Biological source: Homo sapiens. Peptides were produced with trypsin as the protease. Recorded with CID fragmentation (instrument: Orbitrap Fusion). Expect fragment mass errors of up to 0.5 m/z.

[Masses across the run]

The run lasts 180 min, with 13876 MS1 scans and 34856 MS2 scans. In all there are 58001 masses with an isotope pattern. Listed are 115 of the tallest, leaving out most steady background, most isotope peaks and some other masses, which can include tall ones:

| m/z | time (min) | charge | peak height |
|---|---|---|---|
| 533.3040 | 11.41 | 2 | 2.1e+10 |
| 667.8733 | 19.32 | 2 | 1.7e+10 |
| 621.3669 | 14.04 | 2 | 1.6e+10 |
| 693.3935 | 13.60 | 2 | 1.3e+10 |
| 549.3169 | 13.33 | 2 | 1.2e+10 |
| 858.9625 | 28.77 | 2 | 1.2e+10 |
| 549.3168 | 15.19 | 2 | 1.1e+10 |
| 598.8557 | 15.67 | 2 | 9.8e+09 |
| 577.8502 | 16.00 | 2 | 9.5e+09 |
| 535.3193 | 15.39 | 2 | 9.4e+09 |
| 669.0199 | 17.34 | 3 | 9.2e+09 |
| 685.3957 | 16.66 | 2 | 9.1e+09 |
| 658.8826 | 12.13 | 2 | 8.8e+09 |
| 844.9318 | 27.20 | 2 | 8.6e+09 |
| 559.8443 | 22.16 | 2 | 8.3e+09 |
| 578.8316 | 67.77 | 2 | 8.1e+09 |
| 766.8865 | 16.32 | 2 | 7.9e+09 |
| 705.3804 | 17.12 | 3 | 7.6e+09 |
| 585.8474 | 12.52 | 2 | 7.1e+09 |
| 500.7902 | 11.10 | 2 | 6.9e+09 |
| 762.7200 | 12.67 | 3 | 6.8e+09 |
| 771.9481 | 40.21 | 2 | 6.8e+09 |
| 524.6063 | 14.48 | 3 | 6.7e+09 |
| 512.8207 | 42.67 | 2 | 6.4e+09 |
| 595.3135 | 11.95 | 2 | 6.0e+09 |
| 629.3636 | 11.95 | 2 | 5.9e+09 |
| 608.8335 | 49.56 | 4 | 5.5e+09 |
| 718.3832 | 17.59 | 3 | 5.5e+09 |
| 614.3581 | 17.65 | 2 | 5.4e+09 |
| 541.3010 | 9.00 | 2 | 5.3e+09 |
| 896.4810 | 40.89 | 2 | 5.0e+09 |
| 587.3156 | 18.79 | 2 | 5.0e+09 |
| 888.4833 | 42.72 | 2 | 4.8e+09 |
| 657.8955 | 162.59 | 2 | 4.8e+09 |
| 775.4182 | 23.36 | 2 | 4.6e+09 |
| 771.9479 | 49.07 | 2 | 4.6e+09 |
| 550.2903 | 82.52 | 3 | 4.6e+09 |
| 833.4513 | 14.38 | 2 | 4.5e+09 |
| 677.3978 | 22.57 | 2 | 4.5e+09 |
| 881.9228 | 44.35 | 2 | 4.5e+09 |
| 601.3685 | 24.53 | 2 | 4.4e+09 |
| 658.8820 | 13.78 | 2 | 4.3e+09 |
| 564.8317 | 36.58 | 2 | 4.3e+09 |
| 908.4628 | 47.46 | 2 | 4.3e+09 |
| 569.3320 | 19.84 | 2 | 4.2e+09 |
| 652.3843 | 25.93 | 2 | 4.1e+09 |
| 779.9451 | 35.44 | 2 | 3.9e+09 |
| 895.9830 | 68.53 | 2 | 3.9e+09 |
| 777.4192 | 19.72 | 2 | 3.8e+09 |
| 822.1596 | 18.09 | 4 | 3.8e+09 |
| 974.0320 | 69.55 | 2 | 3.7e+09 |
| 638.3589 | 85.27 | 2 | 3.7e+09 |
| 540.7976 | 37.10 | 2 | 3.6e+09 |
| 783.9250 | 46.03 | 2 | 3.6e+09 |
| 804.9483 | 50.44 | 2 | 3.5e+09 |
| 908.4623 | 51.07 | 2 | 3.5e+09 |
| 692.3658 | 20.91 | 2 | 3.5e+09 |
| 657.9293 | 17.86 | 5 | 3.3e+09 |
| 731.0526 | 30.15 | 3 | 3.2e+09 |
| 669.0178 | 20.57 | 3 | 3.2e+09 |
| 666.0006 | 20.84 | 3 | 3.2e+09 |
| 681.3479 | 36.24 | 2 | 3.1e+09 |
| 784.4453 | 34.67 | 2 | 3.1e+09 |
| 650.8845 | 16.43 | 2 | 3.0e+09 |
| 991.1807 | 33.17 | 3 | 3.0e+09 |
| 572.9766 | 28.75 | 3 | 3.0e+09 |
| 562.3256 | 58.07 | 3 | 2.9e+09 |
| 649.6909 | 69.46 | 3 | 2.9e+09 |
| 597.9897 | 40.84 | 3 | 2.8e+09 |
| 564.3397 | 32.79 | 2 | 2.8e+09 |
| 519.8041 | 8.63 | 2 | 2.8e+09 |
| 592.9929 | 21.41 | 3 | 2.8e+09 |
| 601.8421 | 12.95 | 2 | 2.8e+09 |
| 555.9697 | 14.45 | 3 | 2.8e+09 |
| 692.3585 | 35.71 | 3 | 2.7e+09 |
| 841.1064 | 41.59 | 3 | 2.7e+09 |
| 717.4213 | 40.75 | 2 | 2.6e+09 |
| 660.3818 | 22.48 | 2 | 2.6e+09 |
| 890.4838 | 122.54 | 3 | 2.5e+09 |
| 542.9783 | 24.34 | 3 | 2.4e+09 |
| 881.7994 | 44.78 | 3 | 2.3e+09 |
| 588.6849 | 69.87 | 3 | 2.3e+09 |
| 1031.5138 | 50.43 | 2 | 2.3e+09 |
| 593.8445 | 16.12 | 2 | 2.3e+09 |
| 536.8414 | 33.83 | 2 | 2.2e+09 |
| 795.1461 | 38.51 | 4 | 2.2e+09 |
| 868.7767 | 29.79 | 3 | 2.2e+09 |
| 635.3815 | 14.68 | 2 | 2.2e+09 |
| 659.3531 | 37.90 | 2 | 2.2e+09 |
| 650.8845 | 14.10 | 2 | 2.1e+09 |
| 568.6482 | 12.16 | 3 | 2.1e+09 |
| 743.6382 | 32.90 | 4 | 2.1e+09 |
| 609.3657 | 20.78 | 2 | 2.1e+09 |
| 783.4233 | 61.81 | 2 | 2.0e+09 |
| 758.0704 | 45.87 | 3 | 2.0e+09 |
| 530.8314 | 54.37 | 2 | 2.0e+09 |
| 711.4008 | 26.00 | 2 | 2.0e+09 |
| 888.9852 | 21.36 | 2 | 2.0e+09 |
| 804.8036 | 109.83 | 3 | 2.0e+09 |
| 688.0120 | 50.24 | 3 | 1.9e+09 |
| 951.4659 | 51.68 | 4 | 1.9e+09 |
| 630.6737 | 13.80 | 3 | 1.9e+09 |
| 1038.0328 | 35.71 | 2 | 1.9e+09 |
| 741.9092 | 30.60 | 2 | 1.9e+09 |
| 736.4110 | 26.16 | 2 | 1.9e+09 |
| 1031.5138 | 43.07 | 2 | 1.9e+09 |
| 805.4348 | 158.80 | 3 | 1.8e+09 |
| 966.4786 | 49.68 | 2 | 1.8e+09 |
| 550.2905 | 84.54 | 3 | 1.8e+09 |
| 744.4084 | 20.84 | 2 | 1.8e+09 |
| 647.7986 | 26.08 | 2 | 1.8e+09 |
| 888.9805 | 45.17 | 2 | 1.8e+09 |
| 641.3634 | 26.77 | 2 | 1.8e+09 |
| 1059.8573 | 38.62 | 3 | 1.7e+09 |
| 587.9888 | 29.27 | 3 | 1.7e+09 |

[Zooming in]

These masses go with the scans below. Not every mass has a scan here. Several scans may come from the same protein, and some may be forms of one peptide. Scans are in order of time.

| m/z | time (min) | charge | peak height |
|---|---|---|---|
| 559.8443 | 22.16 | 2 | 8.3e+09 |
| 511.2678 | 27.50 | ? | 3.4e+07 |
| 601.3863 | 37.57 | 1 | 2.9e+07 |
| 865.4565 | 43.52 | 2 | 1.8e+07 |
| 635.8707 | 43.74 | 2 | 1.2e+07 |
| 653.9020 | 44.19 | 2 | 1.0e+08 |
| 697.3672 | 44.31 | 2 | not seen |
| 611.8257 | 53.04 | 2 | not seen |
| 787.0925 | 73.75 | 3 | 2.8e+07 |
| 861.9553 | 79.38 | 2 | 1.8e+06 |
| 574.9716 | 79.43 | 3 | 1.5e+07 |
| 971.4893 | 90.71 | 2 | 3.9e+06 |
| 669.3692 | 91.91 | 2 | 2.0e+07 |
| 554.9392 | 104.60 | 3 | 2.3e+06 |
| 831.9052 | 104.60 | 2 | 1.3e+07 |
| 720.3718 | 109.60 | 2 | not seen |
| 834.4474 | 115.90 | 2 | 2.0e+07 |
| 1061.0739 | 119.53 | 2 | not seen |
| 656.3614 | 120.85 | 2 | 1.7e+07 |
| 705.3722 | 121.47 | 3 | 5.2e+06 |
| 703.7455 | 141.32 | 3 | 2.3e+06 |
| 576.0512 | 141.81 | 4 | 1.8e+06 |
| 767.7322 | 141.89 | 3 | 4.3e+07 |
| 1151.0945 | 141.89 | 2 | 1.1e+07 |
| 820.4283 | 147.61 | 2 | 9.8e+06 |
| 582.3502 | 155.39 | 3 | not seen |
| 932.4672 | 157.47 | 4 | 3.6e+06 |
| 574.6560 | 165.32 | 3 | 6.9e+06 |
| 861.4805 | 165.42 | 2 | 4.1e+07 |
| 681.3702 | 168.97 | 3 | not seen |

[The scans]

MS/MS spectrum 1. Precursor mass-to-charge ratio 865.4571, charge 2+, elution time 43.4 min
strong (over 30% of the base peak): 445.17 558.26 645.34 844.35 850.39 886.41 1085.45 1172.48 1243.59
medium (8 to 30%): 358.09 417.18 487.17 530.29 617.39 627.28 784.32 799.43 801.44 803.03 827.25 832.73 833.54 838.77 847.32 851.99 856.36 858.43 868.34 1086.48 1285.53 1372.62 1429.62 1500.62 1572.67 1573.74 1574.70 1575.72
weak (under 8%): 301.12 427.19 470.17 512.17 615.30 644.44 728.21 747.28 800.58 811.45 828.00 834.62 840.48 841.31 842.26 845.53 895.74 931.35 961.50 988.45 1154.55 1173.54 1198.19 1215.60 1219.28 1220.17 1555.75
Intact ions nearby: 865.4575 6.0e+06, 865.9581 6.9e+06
Proposed peptide: [TMT6plex]-AGSISPGSPPYPQSR (99%)
Protein: Tensin-2 (TNS2, Q63HR2)
Annotation: 301.12 is b1+, 358.09 is b2+, 417.18 is a3+, 427.19 is b3-H2O+, 445.17 is b3+, 470.17 is y4-NH3+, 487.17 is y4+, 530.29 is a4+, 558.26 is b4+, 617.39 is a5+, 627.28 is b5-H2O+, 645.34 is b5+, 747.28 is y6+, 799.43 is b7+, 800.58 is b7+ isotope, 827.25 is y7-NH3+, 844.35 is y7+, 845.53 is y7+ isotope, 856.36 is precursor-H2O++, 858.43 is a8+, 868.34 is b8-H2O+, 886.41 is b8+, 931.35 is y8+, 988.45 is y9+, 1085.45 is y10+, 1086.48 is y10+ isotope, 1154.55 is y11-H2O+, 1172.48 is y11+, 1173.54 is y11+ isotope, 1215.60 is a11+, 1243.59 is b11+, 1285.53 is y12+, 1372.62 is y13+, 1429.62 is y14+, 1555.75 is b14+

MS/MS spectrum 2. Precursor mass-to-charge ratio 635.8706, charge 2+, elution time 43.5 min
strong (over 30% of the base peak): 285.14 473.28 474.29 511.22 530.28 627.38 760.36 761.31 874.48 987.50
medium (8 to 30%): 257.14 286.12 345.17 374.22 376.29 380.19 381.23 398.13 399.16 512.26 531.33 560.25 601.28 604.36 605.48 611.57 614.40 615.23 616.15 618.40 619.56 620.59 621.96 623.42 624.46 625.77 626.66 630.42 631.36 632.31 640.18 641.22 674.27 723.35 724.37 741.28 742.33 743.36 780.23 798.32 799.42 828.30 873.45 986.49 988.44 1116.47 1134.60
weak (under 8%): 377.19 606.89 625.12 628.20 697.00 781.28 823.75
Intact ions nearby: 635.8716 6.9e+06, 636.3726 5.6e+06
Proposed peptide: HFLIETGPK[TMT6plex] (99%)
Protein: Tensin-2 (TNS2, Q63HR2)
Annotation: 257.14 is a2+, 285.14 is b2+, 376.29 is y1+, 380.19 is b3-H2O+, 398.13 is b3+, 473.28 is y2+, 511.22 is b4+, 530.28 is y3+, 631.36 is y4+, 640.18 is b5+, 723.35 is b6-H2O+, 741.28 is b6+, 742.33 is y5-H2O+, 760.36 is y5+, 798.32 is b7+, 873.45 is y6+, 986.49 is y7+

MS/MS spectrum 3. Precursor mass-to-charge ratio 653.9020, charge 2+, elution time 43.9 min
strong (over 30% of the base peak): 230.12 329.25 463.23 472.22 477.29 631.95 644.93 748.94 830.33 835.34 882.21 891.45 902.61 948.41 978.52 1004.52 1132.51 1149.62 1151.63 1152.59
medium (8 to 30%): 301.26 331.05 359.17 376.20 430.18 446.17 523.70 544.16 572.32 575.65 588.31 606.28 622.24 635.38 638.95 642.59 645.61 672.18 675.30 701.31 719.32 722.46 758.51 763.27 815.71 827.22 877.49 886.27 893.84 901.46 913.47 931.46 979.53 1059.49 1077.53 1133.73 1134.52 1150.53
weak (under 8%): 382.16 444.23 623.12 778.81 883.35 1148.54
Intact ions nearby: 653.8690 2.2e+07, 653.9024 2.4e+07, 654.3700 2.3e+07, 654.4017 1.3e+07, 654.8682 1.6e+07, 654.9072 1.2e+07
Proposed peptide: [TMT6plex]-VTGTLETK[TMT6plex] (99%)
Protein: Non-selective voltage-gated ion channel VDAC2 (VDAC2, P45880)
Annotation: 301.26 is a1+, 329.25 is b1+, 359.17 is y1-NH3+, 376.20 is y1+, 430.18 is b2+, 477.29 is y2+, 588.31 is b4+, 606.28 is y3+, 644.93 is precursor-H2O++, 719.32 is y4+, 830.33 is b6+, 877.49 is y6+, 913.47 is b7-H2O+, 931.46 is b7+, 978.52 is y7+, 979.53 is y7+ isotope

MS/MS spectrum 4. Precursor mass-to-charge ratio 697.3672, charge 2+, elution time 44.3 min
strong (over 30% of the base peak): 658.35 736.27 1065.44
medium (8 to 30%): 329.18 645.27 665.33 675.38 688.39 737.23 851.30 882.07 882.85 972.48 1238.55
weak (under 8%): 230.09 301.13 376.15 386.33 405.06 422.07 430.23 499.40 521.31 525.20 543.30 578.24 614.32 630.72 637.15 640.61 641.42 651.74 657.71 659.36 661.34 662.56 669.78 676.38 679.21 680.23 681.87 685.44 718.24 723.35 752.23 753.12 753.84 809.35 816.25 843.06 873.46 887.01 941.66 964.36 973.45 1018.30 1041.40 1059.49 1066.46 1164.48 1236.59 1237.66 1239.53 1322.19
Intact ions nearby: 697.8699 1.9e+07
Proposed peptide: [TMT6plex]-VTIDGTGVSC[Carbamidomethyl]R (99%)
Protein: Tensin-2 (TNS2, Q63HR2)
Annotation: 301.13 is a1+, 329.18 is b1+, 405.06 is y3-NH3+, 422.07 is y3+, 430.23 is b2+, 521.31 is y4+, 543.30 is b3+, 578.24 is y5+, 658.35 is b4+, 659.36 is b4+ isotope, 661.34 is y6-H2O+, 679.21 is y6+, 680.23 is y6+ isotope, 688.39 is precursor-H2O++, 718.24 is y7-H2O+, 736.27 is y7+, 737.23 is y7+ isotope, 851.30 is y8+, 873.46 is b7+, 964.36 is y9+, 972.48 is b8+, 973.45 is b8+ isotope, 1059.49 is b9+, 1065.44 is y10+, 1066.46 is y10+ isotope

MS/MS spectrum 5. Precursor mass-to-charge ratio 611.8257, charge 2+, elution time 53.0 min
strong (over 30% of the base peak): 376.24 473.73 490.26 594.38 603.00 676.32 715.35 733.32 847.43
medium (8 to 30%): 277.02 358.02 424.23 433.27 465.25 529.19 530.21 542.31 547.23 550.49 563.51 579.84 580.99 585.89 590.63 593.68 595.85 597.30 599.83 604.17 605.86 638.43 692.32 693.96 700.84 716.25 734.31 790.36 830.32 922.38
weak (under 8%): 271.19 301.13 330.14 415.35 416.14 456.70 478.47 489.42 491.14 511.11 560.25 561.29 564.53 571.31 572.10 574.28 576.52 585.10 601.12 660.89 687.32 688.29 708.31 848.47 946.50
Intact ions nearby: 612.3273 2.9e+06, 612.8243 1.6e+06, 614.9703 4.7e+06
Proposed peptide: EFVGNWNK[TMT6plex] (99%)
Protein: Lactadherin (MFGE8, Q08431)
Annotation: 277.02 is b2+, 358.02 is b3-H2O+, 376.24 is y1+ or b3+, 424.23 is y5++, 433.27 is b4+, 473.73 is y6++, 490.26 is y2+, 491.14 is y2+ isotope, 529.19 is b5-H2O+, 530.21 is b5-NH3+, 547.23 is b5+, 603.00 is precursor-H2O++, 676.32 is y3+, 715.35 is b6-H2O+, 733.32 is b6+, 734.31 is b6+ isotope, 790.36 is y4+, 830.32 is b7-NH3+ or y5-NH3+, 847.43 is y5+, 848.47 is y5+ isotope, 946.50 is y6+

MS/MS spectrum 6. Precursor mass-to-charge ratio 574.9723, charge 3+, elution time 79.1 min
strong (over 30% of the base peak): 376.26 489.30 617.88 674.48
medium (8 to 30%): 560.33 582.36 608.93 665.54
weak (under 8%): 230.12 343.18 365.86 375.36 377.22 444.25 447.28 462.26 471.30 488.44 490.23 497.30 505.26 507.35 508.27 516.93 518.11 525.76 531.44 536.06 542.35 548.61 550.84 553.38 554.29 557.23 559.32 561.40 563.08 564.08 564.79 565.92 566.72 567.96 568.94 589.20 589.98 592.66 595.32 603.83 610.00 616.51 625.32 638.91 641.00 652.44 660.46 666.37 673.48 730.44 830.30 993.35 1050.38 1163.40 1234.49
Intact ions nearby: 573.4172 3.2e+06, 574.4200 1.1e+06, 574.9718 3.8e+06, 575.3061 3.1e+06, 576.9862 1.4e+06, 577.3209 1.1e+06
Proposed peptide: DSHSFQGAYGLALK[TMT6plex] (90%)
Protein: Tensin-2 (TNS2, Q63HR2)
Annotation: 376.26 is y1+, 377.22 is y1+ isotope, 447.28 is y6++, 489.30 is y2+, 490.23 is y2+ isotope, 497.30 is b9++, 525.76 is b10++, 560.33 is y3+, 561.40 is y3+ isotope, 568.94 is precursor-H2O+++, 582.36 is b11++, 608.93 is b12-H2O++, 617.88 is b12++, 665.54 is b13-H2O++, 673.48 is y4+, 674.48 is b13++, 993.35 is b9+, 1050.38 is b10+

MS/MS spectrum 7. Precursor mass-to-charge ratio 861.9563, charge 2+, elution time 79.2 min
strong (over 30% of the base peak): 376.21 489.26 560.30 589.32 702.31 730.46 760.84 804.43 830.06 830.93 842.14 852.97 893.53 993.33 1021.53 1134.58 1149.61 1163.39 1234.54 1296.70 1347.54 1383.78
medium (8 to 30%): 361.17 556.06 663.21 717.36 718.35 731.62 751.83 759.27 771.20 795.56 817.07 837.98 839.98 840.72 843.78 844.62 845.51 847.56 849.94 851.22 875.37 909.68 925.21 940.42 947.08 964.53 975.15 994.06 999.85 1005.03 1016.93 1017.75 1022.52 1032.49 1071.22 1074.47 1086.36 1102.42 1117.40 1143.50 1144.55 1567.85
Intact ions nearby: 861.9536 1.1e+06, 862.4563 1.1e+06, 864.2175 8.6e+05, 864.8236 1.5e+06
Same neutral mass as scan 6, in a different charge state and at about the same time. Recurring here: scan 6's b9+, y1+, y2+ and y3+.
Proposed peptide: DSHSFQGAYGLALK[TMT6plex] (99%)
Protein: Tensin-2 (TNS2, Q63HR2)
Annotation: 376.21 is y1+, 489.26 is y2+, 556.06 is b5-H2O+, 560.30 is y3+, 702.31 is b6+, 730.46 is y5+, 731.62 is y5+ isotope, 759.27 is b7+, 760.84 is y12++, 795.56 is y13-H2O++, 804.43 is y13++, 852.97 is precursor-H2O++, 893.53 is y6+, 964.53 is y7+, 993.33 is b9+, 1021.53 is y8+, 1022.52 is y8+ isotope, 1149.61 is y9+, 1163.39 is b11+, 1234.54 is b12+, 1296.70 is y10+, 1347.54 is b13+, 1383.78 is y11+

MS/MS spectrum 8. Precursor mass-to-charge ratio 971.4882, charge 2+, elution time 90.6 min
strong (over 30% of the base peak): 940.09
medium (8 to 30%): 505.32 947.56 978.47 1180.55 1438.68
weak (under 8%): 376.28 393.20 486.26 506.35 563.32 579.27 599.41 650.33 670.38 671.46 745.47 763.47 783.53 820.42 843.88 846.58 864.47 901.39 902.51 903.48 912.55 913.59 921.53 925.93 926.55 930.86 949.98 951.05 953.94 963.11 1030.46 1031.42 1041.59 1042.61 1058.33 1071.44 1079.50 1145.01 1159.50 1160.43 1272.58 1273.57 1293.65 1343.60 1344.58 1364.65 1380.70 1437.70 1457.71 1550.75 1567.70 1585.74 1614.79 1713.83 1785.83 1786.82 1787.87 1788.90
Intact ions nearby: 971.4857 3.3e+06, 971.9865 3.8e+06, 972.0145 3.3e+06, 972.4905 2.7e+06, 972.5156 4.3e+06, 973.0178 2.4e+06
Proposed peptide: [TMT6plex]-GAQLAIEEC[Carbamidomethyl]QYQFR (90%)
Protein: Protein Wnt-4 (WNT4, P56705)
Annotation: 486.26 is b3+, 599.41 is b4+, 670.38 is b5+, 671.46 is b5+ isotope, 783.53 is b6+, 901.39 is y6+, 912.55 is b7+, 1030.46 is y7+, 1041.59 is b8+, 1042.61 is b8+ isotope, 1159.50 is y8+, 1272.58 is y9+, 1343.60 is y10+, 1438.68 is y11-H2O+, 1567.70 is y12-NH3+

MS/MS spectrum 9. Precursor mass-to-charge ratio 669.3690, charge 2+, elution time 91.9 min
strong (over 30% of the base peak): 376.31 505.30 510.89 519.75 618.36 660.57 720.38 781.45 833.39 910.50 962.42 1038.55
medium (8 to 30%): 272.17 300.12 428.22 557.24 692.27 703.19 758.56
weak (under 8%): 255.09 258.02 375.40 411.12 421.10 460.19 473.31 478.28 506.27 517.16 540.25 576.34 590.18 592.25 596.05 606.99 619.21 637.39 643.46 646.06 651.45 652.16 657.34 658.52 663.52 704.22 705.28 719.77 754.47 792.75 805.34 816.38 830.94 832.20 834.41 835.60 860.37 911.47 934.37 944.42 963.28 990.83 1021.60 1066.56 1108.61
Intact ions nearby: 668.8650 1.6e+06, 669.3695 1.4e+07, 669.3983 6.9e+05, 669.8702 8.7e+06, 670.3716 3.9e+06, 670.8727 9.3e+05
Proposed peptide: WIQEYLEK[TMT6plex] (99%)
Protein: Stromal cell-derived factor 1 (CXCL12, P48061)
Annotation: 272.17 is a2+, 300.12 is b2+, 376.31 is y1+, 411.12 is b3-NH3+, 428.22 is b3+, 505.30 is y2+, 506.27 is y2+ isotope, 519.75 is y6++, 540.25 is b4-NH3+, 557.24 is b4+, 576.34 is y7++, 618.36 is y3+, 619.21 is y3+ isotope, 660.57 is precursor-H2O++, 692.27 is a5+, 703.19 is b5-NH3+, 704.22 is b5-NH3+ isotope, 720.38 is b5+, 781.45 is y4+, 816.38 is b6-NH3+, 833.39 is b6+, 834.41 is b6+ isotope, 910.50 is y5+, 911.47 is y5+ isotope, 944.42 is b7-H2O+, 962.42 is b7+, 963.28 is b7+ isotope, 1021.60 is y6-NH3+, 1038.55 is y6+

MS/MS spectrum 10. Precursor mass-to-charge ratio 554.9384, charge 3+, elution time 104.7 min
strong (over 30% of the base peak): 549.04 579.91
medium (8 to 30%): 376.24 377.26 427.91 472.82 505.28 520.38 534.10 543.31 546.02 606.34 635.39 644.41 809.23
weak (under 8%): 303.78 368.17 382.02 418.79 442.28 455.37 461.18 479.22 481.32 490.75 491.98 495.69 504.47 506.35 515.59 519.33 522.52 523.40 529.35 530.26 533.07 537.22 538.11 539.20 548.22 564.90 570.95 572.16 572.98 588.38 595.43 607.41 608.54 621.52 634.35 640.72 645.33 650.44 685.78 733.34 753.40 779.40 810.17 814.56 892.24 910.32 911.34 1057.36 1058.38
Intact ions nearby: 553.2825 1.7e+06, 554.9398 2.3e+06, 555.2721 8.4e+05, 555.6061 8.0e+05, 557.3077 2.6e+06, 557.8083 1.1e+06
Proposed peptide: WC[Carbamidomethyl]EYGLTFTEK[TMT6plex] (98%)
Protein: Non-selective voltage-gated ion channel VDAC2 (VDAC2, P45880)
Annotation: 376.24 is y1+, 377.26 is y1+ isotope, 427.91 is y5++, 505.28 is y2+, 506.35 is y2+ isotope, 520.38 is b8-H2O++, 529.35 is b8++, 549.04 is precursor-H2O+++, 579.91 is b9++, 588.38 is y3-H2O+, 606.34 is y3+, 607.41 is y3+ isotope, 635.39 is b10-H2O++, 644.41 is b10++, 753.40 is y4+, 809.23 is b6+, 810.17 is b6+ isotope, 910.32 is b7+, 911.34 is b7+ isotope, 1057.36 is b8+, 1058.38 is b8+ isotope

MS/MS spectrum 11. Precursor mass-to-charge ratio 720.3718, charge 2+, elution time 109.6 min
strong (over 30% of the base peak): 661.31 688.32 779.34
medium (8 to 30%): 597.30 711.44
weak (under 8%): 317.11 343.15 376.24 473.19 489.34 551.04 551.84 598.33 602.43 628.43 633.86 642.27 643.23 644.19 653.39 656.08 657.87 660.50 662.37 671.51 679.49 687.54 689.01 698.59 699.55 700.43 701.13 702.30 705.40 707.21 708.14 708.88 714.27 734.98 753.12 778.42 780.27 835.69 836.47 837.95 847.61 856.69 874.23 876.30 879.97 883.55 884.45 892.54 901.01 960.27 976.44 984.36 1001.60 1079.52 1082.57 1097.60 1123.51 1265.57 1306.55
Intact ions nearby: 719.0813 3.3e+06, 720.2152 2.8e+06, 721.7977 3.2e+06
Proposed peptide: [TMT6plex]-SFSLDPLM[Oxidation]ER (95%)
Protein: Tensin-2 (TNS2, Q63HR2)
Annotation: 661.31 is y5+, 662.37 is y5+ isotope, 711.44 is precursor-H2O++, 779.34 is b5+, 780.27 is b5+ isotope, 876.30 is b6+, 1123.51 is y9+

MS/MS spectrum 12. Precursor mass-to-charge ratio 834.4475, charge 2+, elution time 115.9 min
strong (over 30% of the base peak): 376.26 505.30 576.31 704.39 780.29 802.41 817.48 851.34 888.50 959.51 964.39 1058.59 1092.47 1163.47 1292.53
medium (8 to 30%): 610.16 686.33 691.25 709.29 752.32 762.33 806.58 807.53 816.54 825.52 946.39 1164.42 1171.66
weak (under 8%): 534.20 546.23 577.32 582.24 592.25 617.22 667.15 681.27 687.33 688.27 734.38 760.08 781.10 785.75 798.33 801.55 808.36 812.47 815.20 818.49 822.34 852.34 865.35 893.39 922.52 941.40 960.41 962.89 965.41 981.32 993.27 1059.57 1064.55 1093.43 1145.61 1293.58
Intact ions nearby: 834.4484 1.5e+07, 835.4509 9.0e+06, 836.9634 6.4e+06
Proposed peptide: YSDMIVAAIQAEK[TMT6plex] (99%)
Protein: Histone H1.0 (H1-0, P07305)
Annotation: 376.26 is y1+, 505.30 is y2+, 576.31 is y3+, 577.32 is y3+ isotope, 582.24 is a5+, 592.25 is b5-H2O+, 610.16 is b5+, 681.27 is a6+, 686.33 is y4-H2O+, 691.25 is b6-H2O+, 704.39 is y4+, 709.29 is b6+, 752.32 is a7+, 762.33 is b7-H2O+, 780.29 is b7+, 781.10 is b7+ isotope, 817.48 is y5+, 818.49 is y5+ isotope, 825.52 is precursor-H2O++, 851.34 is b8+, 852.34 is b8+ isotope, 888.50 is y6+, 946.39 is b9-H2O+, 959.51 is y7+, 960.41 is y7+ isotope, 964.39 is b9+, 965.41 is b9+ isotope, 1058.59 is y8+, 1059.57 is y8+ isotope, 1064.55 is a10+, 1092.47 is b10+, 1093.43 is b10+ isotope, 1145.61 is b11-H2O+, 1163.47 is b11+, 1164.42 is b11+ isotope, 1171.66 is y9+, 1292.53 is b12+, 1293.58 is b12+ isotope

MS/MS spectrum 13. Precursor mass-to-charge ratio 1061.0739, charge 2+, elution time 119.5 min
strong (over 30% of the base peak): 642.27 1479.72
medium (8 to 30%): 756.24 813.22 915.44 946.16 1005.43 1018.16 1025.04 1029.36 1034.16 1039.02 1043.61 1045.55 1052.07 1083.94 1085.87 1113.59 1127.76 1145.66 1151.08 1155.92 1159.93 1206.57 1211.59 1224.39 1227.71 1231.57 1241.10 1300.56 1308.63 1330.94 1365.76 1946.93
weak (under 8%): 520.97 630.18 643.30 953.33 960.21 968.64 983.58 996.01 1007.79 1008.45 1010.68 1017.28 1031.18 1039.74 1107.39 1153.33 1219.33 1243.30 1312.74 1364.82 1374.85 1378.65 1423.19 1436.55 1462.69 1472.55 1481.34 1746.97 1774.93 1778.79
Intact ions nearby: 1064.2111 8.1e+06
Proposed peptide: [TMT6plex]-LVTSIGDVVNHDPVVGDR (99%)
Protein: Glycogen phosphorylase, brain form (PYGB, P11216)
Annotation: 642.27 is y6+, 643.30 is y6+ isotope, 915.44 is b7+, 1008.45 is y9+, 1052.07 is precursor-H2O++, 1107.39 is y10+, 1113.59 is b9+, 1206.57 is y11+, 1227.71 is b10+, 1364.82 is b11+, 1378.65 is y13+, 1462.69 is b12-NH3+, 1479.72 is b12+, 1746.97 is a15+, 1774.93 is b15+, 1778.79 is y17+, 1946.93 is b17+

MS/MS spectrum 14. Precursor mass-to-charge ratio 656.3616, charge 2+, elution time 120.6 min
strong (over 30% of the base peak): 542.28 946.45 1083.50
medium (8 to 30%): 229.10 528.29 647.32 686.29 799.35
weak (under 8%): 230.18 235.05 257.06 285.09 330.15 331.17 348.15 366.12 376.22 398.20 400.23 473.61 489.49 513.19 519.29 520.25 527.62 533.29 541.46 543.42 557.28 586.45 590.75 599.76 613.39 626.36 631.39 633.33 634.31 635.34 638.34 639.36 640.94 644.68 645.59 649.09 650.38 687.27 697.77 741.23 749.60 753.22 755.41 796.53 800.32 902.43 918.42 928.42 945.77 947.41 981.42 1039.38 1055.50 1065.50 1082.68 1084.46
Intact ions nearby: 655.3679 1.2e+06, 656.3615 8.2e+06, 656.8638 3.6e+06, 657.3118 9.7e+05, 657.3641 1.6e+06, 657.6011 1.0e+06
Proposed peptide: [TMT6plex]-TPEELFHPL (99%)
Protein: Solute carrier family 2, facilitated glucose transporter member 1 (SLC2A1, P11166)
Annotation: 229.10 is y2+, 331.17 is b1+, 348.15 is y3-H2O+, 366.12 is y3+, 513.19 is y4+, 542.28 is b7++, 557.28 is b3+, 626.36 is y5+, 647.32 is precursor-H2O++, 686.29 is b4+, 687.27 is b4+ isotope, 755.41 is y6+, 799.35 is b5+, 800.32 is b5+ isotope, 918.42 is a6+, 946.45 is b6+, 947.41 is b6+ isotope, 981.42 is y8+, 1055.50 is a7+, 1083.50 is b7+, 1084.46 is b7+ isotope

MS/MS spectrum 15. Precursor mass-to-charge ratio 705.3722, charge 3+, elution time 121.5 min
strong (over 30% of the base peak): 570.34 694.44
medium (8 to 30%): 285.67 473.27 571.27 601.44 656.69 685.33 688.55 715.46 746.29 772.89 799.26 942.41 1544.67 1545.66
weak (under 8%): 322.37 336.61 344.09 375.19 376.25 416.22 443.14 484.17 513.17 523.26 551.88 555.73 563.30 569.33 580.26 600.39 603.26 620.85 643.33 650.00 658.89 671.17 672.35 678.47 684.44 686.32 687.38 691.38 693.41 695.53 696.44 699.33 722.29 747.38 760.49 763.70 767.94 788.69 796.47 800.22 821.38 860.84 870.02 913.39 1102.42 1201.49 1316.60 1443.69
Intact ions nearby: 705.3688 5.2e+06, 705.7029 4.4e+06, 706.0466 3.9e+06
Proposed peptide: [TMT6plex]-WSGGEPVC[Carbamidomethyl]VDIDPPK[TMT6plex] (99%)
Protein: Sushi repeat-containing protein SRPX2 (SRPX2, O60687)
Annotation: 285.67 is y3++, 376.25 is y1+, 416.22 is b1+, 473.27 is y2+, 551.88 is b8++, 570.34 is y3+, 571.27 is y3+ isotope, 601.44 is b9++, 658.89 is b10++, 685.33 is y4+, 686.32 is y4+ isotope, 715.46 is b11++, 746.29 is b5+, 747.38 is b5+ isotope, 772.89 is b12++, 821.38 is b13++, 870.02 is b14++, 913.39 is y6+, 942.41 is b7+, 1102.42 is b8+, 1201.49 is b9+, 1316.60 is b10+, 1544.67 is b12+, 1545.66 is b12+ isotope

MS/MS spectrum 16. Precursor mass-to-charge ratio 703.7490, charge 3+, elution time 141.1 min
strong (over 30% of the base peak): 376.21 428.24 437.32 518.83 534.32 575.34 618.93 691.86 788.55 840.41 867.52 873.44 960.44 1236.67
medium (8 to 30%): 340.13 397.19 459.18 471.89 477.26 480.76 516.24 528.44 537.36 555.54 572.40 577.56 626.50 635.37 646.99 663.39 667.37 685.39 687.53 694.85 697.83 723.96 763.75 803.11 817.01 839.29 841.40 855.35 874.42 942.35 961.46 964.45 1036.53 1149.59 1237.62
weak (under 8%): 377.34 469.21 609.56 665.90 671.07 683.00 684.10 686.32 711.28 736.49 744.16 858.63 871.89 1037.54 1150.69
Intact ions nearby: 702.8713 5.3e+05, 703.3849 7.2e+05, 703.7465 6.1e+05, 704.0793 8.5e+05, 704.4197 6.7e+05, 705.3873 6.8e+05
Proposed peptide: [TMT6plex]-ELPAAEPVLSPLEGTK[TMT6plex] (90%)
Protein: Polymerase delta-interacting protein 3 (POLDIP3, Q9BY77)
Annotation: 376.21 is y1+, 377.34 is y1+ isotope, 437.32 is y6++, 459.18 is y2-H2O+, 469.21 is b7++, 477.26 is y2+, 480.76 is y7++, 516.24 is y3-H2O+, 518.83 is b8++, 528.44 is y8-H2O++, 534.32 is y3+, 537.36 is y8++, 575.34 is b9++, 618.93 is b10++, 626.50 is y10-H2O++, 635.37 is y10++, 663.39 is y4+, 667.37 is b11++, 697.83 is precursor-H2O+++, 711.28 is b5+, 723.96 is b12++, 788.55 is b13++, 817.01 is b14++, 840.41 is b6+, 841.40 is b6+ isotope, 858.63 is b15-H2O++, 867.52 is b15++, 873.44 is y6+, 874.42 is y6+ isotope, 960.44 is y7+, 961.46 is y7+ isotope, 1036.53 is b8+, 1037.54 is b8+ isotope, 1149.59 is b9+, 1150.69 is b9+ isotope, 1236.67 is b10+, 1237.62 is b10+ isotope

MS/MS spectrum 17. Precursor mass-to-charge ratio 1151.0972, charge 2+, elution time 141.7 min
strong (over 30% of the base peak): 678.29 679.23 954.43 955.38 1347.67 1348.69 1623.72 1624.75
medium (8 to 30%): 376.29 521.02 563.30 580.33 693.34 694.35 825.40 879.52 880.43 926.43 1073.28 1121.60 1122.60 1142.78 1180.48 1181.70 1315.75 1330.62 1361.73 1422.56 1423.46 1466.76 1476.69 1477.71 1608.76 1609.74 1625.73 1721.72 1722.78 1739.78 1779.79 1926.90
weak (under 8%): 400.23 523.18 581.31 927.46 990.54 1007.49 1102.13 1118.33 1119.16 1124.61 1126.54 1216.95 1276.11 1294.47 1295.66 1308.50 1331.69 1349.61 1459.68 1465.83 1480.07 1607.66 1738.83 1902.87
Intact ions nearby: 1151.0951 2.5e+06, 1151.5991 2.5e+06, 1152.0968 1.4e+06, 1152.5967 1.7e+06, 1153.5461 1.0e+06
Proposed peptide: [TMT6plex]-GLYDFEPENQGELGFK[TMT6plex] (99%)
Protein: Endophilin-A3 (SH3GL3, Q99963)
Annotation: 376.29 is y1+, 400.23 is b2+, 523.18 is y2+, 563.30 is b3+, 580.33 is y3+, 581.31 is y3+ isotope, 678.29 is b4+, 679.23 is b4+ isotope, 693.34 is y4+, 694.35 is y4+ isotope, 825.40 is b5+, 879.52 is y6+, 880.43 is y6+ isotope, 926.43 is a6+, 954.43 is b6+, 955.38 is b6+ isotope, 990.54 is y7-NH3+, 1007.49 is y7+, 1121.60 is y8+, 1122.60 is y8+ isotope, 1180.48 is b8+, 1294.47 is b9+, 1330.62 is y10-NH3+, 1331.69 is y10-NH3+ isotope, 1347.67 is y10+, 1422.56 is b10+, 1459.68 is y11-NH3+, 1476.69 is y11+, 1608.76 is b12+, 1623.72 is y12+, 1721.72 is b13+, 1738.83 is y13+

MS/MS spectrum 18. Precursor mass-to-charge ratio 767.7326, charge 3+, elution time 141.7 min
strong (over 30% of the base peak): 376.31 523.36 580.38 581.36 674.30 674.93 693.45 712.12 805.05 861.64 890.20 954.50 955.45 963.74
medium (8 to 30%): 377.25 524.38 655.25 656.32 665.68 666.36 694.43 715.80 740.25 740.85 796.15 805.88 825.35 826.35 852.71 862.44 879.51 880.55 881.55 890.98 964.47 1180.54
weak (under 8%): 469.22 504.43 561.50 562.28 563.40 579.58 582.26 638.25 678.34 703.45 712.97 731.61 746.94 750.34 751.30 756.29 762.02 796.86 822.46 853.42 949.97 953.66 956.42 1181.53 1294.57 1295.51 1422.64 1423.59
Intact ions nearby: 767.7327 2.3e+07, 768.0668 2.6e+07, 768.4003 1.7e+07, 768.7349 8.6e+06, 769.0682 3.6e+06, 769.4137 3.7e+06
Same neutral mass as scan 17, in a different charge state and at about the same time. Recurring here: that scan's b8+, b9+, b10+, y1+, y2+, y3+, y4+ and y6+.
Proposed peptide: [TMT6plex]-GLYDFEPENQGELGFK[TMT6plex] (99%)
Protein: Endophilin-A3 (SH3GL3, Q99963)
Annotation: 376.31 is y1+, 377.25 is y1+ isotope, 504.43 is y7++, 523.36 is y2+, 524.38 is y2+ isotope, 561.50 is y8++, 580.38 is y3+, 581.36 is y3+ isotope, 674.30 is y10++, 678.34 is b4+, 693.45 is y4+, 694.43 is y4+ isotope, 712.12 is b10++, 740.85 is b11++, 796.15 is b12-H2O++, 805.05 is b12++, 822.46 is y5+, 825.35 is b5+, 826.35 is b5+ isotope, 852.71 is b13-H2O++, 861.64 is b13++, 879.51 is y6+, 880.55 is y6+ isotope, 890.20 is b14++, 954.50 is b6+, 955.45 is b6+ isotope, 963.74 is b15++, 1180.54 is b8+, 1181.53 is b8+ isotope, 1294.57 is b9+, 1422.64 is b10+, 1423.59 is b10+ isotope

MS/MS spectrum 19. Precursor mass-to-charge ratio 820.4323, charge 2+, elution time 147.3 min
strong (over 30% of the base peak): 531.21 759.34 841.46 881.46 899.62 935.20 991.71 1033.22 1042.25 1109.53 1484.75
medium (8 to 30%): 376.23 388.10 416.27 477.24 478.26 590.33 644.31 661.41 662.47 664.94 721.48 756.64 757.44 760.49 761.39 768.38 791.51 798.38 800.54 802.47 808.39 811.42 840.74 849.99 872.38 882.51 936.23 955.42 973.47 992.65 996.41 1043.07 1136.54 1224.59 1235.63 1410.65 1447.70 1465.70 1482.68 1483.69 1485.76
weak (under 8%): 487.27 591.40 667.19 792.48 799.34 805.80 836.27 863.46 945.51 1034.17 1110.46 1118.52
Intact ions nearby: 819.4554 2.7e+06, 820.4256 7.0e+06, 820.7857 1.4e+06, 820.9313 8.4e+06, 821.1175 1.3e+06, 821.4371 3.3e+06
Proposed peptide: [TMT6plex]-WDLDLTYVTER (99%)
Protein: Tensin-2 (TNS2, Q63HR2)
Annotation: 388.10 is y3-NH3+ or a1+, 416.27 is b1+, 487.27 is y4-NH3+, 531.21 is b2+, 644.31 is b3+, 667.19 is y5+, 759.34 is b4+, 760.49 is b4+ isotope, 768.38 is y6+, 811.42 is precursor-H2O++, 863.46 is y7-H2O+, 872.38 is b5+, 881.46 is y7+, 882.51 is y7+ isotope, 945.51 is a6+, 955.42 is b6-H2O+, 973.47 is b6+, 996.41 is y8+, 1109.53 is y9+, 1110.46 is y9+ isotope, 1118.52 is b7-H2O+, 1136.54 is b7+, 1224.59 is y10+, 1235.63 is b8+, 1447.70 is b10-H2O+, 1465.70 is b10+

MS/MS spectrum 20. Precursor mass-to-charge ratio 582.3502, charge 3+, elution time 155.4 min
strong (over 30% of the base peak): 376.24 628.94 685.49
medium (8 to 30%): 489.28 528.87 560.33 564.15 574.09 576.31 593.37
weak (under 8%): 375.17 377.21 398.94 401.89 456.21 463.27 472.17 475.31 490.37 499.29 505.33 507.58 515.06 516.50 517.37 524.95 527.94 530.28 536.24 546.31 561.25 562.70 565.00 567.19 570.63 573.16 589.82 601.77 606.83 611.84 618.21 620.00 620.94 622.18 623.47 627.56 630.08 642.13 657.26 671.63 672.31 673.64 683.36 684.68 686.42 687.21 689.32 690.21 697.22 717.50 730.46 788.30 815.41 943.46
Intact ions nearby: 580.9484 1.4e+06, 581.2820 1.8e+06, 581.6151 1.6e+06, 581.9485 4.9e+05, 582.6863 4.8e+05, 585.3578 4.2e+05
Proposed peptide: [TMT6plex]-DGAIEDIITVLK[TMT6plex] (85%)
Protein: Formin-like protein 2 (FMNL2, Q96PY5) (or a close relative)
Annotation: 376.24 is y1+, 377.21 is y1+ isotope, 489.28 is y2+, 490.37 is y2+ isotope, 528.87 is b8++, 576.31 is precursor-H2O+++, 628.94 is b10++, 685.49 is b11++, 689.32 is y4+, 690.21 is y4+ isotope, 943.46 is b7+

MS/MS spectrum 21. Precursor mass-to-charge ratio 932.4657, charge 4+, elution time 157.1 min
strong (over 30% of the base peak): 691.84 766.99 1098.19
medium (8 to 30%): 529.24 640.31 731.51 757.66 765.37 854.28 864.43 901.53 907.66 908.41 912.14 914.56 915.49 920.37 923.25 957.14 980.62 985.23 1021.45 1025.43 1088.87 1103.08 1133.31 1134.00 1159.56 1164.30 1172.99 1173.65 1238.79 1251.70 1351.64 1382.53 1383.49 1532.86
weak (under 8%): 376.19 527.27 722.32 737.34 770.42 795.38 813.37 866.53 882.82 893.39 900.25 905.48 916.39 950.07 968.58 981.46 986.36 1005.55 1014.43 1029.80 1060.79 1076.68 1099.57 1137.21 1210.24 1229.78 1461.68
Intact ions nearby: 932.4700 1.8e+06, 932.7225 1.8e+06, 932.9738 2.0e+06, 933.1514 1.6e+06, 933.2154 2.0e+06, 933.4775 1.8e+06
Proposed peptide: [TMT6plex]-APELPSGSGPEPLAPSPVSPTFPPSSPSDWPQER (90%)
Protein: Tensin-2 (TNS2, Q63HR2)
Annotation: 527.27 is b3+, 529.24 is y4+, 640.31 is b4+, 691.84 is y12++, 731.51 is b13++, 737.34 is b5+, 765.37 is y13++, 766.99 is b14++, 813.37 is y6-NH3+, 864.43 is y15++ or b7-NH3+, 900.25 is y7-NH3+, 907.66 is b17++, 957.14 is b18++, 968.58 is b8+, 1014.43 is y8+, 1025.43 is b9+, 1098.19 is y20++, 1099.57 is b21++, 1134.00 is y21++, 1164.30 is b22-H2O++, 1172.99 is b22++, 1229.78 is y23-H2O++, 1238.79 is y23++, 1251.70 is b11+, 1351.64 is y25++, 1382.53 is y12+, 1383.49 is y12+ isotope, 1461.68 is b13+, 1532.86 is b14+

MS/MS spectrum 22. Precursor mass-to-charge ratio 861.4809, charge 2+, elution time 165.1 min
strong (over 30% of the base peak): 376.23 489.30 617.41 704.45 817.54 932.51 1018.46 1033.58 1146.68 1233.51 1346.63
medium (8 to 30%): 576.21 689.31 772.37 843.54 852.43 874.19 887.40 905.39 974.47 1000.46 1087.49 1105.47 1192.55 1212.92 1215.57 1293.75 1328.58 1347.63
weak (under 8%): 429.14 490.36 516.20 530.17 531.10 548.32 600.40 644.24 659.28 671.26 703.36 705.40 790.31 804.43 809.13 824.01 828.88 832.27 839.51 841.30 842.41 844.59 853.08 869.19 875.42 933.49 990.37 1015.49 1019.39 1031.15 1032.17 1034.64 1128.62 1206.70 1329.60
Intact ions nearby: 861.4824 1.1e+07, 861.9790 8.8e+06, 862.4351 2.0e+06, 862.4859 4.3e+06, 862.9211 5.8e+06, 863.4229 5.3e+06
Proposed peptide: IGEEFLTDLSQLK[TMT6plex] (99%)
Protein: Glycogen phosphorylase, brain form (PYGB, P11216)
Annotation: 376.23 is y1+, 429.14 is b4+, 489.30 is y2+, 490.36 is y2+ isotope, 548.32 is a5+, 576.21 is b5+, 600.40 is y3-NH3+, 617.41 is y3+, 671.26 is b6-H2O+, 689.31 is b6+, 704.45 is y4+, 705.40 is y4+ isotope, 772.37 is b7-H2O+, 790.31 is b7+, 817.54 is y5+, 852.43 is precursor-H2O++, 887.40 is b8-H2O+, 905.39 is b8+, 932.51 is y6+, 933.49 is y6+ isotope, 1000.46 is b9-H2O+, 1015.49 is y7-H2O+, 1018.46 is b9+, 1019.39 is b9+ isotope, 1033.58 is y7+, 1034.64 is y7+ isotope, 1087.49 is b10-H2O+, 1105.47 is b10+, 1128.62 is y8-H2O+, 1146.68 is y8+, 1215.57 is b11-H2O+, 1233.51 is b11+, 1293.75 is y9+, 1328.58 is b12-H2O+, 1346.63 is b12+, 1347.63 is b12+ isotope

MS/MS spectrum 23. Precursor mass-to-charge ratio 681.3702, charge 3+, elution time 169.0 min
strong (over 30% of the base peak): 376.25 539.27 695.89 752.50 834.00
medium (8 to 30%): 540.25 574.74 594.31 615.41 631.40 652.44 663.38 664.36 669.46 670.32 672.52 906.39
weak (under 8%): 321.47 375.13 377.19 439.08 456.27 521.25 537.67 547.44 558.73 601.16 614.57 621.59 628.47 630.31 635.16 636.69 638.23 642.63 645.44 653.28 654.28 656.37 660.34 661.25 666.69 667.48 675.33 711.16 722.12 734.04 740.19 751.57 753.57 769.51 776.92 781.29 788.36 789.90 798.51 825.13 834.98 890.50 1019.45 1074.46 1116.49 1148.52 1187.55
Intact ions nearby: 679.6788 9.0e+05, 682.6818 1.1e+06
Proposed peptide: [TMT6plex]-FEPTWEELELYK[TMT6plex] (99%)
Protein: GDP-fucose protein O-fucosyltransferase 2 (POFUT2, Q9Y2G5)
Annotation: 376.25 is y1+, 539.27 is y2+, 540.25 is y2+ isotope, 574.74 is b7++, 631.40 is b8++, 652.44 is y3+, 653.28 is y3+ isotope, 695.89 is b9++, 752.50 is b10++, 890.50 is b5+, 1019.45 is b6+, 1148.52 is b7+

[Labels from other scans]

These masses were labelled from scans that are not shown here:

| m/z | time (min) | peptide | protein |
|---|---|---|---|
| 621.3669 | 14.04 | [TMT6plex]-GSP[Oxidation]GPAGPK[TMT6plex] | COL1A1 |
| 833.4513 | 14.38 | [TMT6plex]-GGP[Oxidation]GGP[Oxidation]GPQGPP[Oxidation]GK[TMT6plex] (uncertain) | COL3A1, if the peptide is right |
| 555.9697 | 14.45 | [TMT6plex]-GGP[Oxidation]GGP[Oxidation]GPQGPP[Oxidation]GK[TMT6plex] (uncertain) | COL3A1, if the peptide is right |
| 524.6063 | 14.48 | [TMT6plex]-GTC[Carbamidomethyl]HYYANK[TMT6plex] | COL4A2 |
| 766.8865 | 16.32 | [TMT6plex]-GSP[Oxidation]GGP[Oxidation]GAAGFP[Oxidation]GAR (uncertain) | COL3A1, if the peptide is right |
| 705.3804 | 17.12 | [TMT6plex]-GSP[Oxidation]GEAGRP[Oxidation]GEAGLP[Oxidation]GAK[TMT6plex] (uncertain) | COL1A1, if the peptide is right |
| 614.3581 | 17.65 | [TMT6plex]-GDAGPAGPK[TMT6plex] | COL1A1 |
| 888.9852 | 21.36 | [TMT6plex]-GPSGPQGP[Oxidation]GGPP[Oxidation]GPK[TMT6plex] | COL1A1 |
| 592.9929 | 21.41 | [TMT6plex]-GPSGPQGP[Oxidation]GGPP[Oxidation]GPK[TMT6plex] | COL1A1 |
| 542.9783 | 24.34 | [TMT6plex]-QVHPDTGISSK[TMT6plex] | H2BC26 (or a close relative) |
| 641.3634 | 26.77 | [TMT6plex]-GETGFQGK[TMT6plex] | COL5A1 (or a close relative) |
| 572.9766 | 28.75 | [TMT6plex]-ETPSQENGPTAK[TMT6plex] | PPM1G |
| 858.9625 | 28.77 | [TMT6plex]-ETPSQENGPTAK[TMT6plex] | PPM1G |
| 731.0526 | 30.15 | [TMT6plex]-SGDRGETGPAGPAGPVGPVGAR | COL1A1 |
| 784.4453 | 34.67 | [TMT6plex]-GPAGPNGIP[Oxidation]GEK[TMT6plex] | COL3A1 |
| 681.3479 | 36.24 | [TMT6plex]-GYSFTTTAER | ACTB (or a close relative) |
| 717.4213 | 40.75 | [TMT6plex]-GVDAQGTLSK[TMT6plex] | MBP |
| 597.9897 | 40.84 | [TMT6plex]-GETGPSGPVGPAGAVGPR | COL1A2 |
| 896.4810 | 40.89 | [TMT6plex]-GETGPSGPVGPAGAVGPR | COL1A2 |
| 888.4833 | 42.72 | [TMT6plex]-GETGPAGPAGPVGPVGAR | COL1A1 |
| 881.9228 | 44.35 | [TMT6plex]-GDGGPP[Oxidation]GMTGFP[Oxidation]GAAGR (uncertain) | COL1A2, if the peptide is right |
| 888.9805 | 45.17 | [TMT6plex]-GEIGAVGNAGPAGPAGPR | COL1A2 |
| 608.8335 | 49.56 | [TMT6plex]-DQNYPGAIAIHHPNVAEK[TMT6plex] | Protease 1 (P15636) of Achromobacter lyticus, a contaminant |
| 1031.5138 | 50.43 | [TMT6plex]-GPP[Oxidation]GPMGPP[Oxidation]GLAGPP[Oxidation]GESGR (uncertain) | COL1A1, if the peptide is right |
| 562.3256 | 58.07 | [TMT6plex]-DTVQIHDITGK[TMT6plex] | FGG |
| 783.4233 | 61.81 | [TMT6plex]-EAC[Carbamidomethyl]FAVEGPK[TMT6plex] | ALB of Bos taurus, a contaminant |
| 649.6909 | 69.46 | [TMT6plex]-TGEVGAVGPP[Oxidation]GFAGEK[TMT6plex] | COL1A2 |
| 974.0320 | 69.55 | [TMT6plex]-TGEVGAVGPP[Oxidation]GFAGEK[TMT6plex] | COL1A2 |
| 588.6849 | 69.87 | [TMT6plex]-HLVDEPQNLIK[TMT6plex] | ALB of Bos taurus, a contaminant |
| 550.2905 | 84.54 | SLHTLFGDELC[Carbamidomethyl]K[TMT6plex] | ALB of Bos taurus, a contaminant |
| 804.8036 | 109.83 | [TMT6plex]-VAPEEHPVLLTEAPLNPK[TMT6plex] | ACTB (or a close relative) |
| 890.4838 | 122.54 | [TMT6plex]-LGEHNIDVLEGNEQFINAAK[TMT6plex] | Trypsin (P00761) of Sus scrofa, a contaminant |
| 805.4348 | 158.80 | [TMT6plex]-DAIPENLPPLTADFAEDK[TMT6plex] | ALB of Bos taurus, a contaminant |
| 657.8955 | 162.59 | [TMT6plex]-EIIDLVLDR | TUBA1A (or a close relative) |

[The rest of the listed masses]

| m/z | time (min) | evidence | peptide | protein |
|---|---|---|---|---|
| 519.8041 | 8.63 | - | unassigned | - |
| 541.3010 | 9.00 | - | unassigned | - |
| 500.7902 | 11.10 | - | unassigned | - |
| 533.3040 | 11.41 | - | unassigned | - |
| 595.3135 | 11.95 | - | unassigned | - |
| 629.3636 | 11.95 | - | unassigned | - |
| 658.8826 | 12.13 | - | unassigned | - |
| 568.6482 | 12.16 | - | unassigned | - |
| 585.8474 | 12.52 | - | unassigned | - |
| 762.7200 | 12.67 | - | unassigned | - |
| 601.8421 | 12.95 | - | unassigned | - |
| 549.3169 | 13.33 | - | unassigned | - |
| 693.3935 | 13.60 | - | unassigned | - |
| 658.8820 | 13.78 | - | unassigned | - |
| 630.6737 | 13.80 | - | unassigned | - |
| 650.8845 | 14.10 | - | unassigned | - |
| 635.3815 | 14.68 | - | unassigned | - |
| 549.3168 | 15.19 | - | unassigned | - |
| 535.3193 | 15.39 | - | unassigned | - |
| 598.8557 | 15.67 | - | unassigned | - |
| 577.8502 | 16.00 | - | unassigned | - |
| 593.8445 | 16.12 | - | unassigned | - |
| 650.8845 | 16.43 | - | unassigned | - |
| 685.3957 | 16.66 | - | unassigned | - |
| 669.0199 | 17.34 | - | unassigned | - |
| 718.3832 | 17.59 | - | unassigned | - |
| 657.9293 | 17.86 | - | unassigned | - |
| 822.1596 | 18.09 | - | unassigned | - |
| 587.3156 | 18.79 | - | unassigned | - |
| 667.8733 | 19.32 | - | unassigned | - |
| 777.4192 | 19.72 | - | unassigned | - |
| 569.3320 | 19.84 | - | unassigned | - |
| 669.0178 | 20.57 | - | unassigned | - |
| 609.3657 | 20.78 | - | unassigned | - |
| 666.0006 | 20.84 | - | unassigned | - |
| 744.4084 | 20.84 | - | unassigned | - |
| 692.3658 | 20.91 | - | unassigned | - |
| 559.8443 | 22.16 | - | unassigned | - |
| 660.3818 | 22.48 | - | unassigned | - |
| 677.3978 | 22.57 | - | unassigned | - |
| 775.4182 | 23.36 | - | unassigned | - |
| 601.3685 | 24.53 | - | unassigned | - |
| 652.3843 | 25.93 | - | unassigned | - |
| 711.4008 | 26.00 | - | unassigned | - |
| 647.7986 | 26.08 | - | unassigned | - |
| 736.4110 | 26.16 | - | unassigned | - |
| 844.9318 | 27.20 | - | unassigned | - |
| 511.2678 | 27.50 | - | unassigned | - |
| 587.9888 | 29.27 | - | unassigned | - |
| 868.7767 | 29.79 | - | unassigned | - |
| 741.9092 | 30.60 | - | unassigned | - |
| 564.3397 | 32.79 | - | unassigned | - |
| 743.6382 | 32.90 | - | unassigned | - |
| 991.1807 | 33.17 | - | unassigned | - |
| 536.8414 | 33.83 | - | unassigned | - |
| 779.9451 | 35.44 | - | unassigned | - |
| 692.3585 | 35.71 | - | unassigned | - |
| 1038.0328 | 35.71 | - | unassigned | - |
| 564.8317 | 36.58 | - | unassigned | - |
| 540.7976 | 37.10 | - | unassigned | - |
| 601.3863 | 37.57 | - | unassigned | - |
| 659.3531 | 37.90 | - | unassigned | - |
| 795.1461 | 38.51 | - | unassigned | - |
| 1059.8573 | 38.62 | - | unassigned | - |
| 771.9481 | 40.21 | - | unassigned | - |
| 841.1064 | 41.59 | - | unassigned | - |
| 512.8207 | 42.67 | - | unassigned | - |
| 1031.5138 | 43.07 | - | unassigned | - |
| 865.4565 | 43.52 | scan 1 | [TMT6plex]-AGSISPGSPPYPQSR | TNS2 |
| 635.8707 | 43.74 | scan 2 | HFLIETGPK[TMT6plex] | TNS2 |
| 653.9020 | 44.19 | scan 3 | [TMT6plex]-VTGTLETK[TMT6plex] | VDAC2 |
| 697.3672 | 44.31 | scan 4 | [TMT6plex]-VTIDGTGVSC[Carbamidomethyl]R | TNS2 |
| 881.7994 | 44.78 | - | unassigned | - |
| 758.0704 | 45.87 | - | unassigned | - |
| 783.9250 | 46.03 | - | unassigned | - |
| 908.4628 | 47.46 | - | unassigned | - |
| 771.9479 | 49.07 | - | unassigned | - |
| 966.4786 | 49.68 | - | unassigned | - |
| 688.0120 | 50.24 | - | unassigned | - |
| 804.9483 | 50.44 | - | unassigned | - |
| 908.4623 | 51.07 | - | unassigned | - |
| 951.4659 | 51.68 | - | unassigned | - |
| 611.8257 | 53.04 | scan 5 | EFVGNWNK[TMT6plex] | MFGE8 |
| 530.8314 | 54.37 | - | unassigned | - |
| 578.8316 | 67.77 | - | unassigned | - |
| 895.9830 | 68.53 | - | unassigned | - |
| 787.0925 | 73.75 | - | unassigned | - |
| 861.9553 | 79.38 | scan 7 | DSHSFQGAYGLALK[TMT6plex] | TNS2 |
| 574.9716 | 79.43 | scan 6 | DSHSFQGAYGLALK[TMT6plex] | TNS2 |
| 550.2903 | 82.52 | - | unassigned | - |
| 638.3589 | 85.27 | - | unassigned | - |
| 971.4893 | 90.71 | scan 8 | [TMT6plex]-GAQLAIEEC[Carbamidomethyl]QYQFR | WNT4 |
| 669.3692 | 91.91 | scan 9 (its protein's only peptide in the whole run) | WIQEYLEK[TMT6plex] | CXCL12 (rests on one peptide) |
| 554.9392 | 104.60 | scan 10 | WC[Carbamidomethyl]EYGLTFTEK[TMT6plex] | VDAC2 |
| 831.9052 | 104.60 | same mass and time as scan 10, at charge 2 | WC[Carbamidomethyl]EYGLTFTEK[TMT6plex] | VDAC2 |
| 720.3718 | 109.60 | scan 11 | [TMT6plex]-SFSLDPLM[Oxidation]ER | TNS2 |
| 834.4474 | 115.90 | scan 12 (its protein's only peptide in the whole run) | YSDMIVAAIQAEK[TMT6plex] | H1-0 (rests on one peptide) |
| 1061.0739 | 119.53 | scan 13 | [TMT6plex]-LVTSIGDVVNHDPVVGDR | PYGB |
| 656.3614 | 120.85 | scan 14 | [TMT6plex]-TPEELFHPL | SLC2A1 |
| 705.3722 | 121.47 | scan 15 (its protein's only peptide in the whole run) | [TMT6plex]-WSGGEPVC[Carbamidomethyl]VDIDPPK[TMT6plex] | SRPX2 (rests on one peptide) |
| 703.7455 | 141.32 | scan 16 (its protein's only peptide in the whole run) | [TMT6plex]-ELPAAEPVLSPLEGTK[TMT6plex] | POLDIP3 (rests on one peptide) |
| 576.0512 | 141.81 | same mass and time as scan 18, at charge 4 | [TMT6plex]-GLYDFEPENQGELGFK[TMT6plex] | SH3GL3 |
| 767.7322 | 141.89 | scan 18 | [TMT6plex]-GLYDFEPENQGELGFK[TMT6plex] | SH3GL3 |
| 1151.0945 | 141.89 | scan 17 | [TMT6plex]-GLYDFEPENQGELGFK[TMT6plex] | SH3GL3 |
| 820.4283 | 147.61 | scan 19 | [TMT6plex]-WDLDLTYVTER | TNS2 |
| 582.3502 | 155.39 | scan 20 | [TMT6plex]-DGAIEDIITVLK[TMT6plex] | FMNL2 (or a close relative) |
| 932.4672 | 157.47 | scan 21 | [TMT6plex]-APELPSGSGPEPLAPSPVSPTFPPSSPSDWPQER | TNS2 |
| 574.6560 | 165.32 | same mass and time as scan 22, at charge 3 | IGEEFLTDLSQLK[TMT6plex] | PYGB |
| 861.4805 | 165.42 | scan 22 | IGEEFLTDLSQLK[TMT6plex] | PYGB |
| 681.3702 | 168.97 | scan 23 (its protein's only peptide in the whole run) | [TMT6plex]-FEPTWEELELYK[TMT6plex] | POFUT2 (rests on one peptide) |

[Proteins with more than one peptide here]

- Scans 1, 2, 4, 6, 7, 11, 19 and 21: 7 peptides of Tensin-2 (TNS2, Q63HR2). These scans cover residues 51-61, 118-127, 129-139, 828-842, 957-990, 1166-1179 and 1201-1209 of its 1409 residues.
- Scans 3 and 10: 2 peptides of Non-selective voltage-gated ion channel VDAC2 (VDAC2, P45880). These scans cover residues 65-72 and 75-85 of its 294 residues.
- Scans 13 and 22: 2 peptides of Glycogen phosphorylase, brain form (PYGB, P11216). These scans cover residues 508-520 and 623-640 of its 843 residues.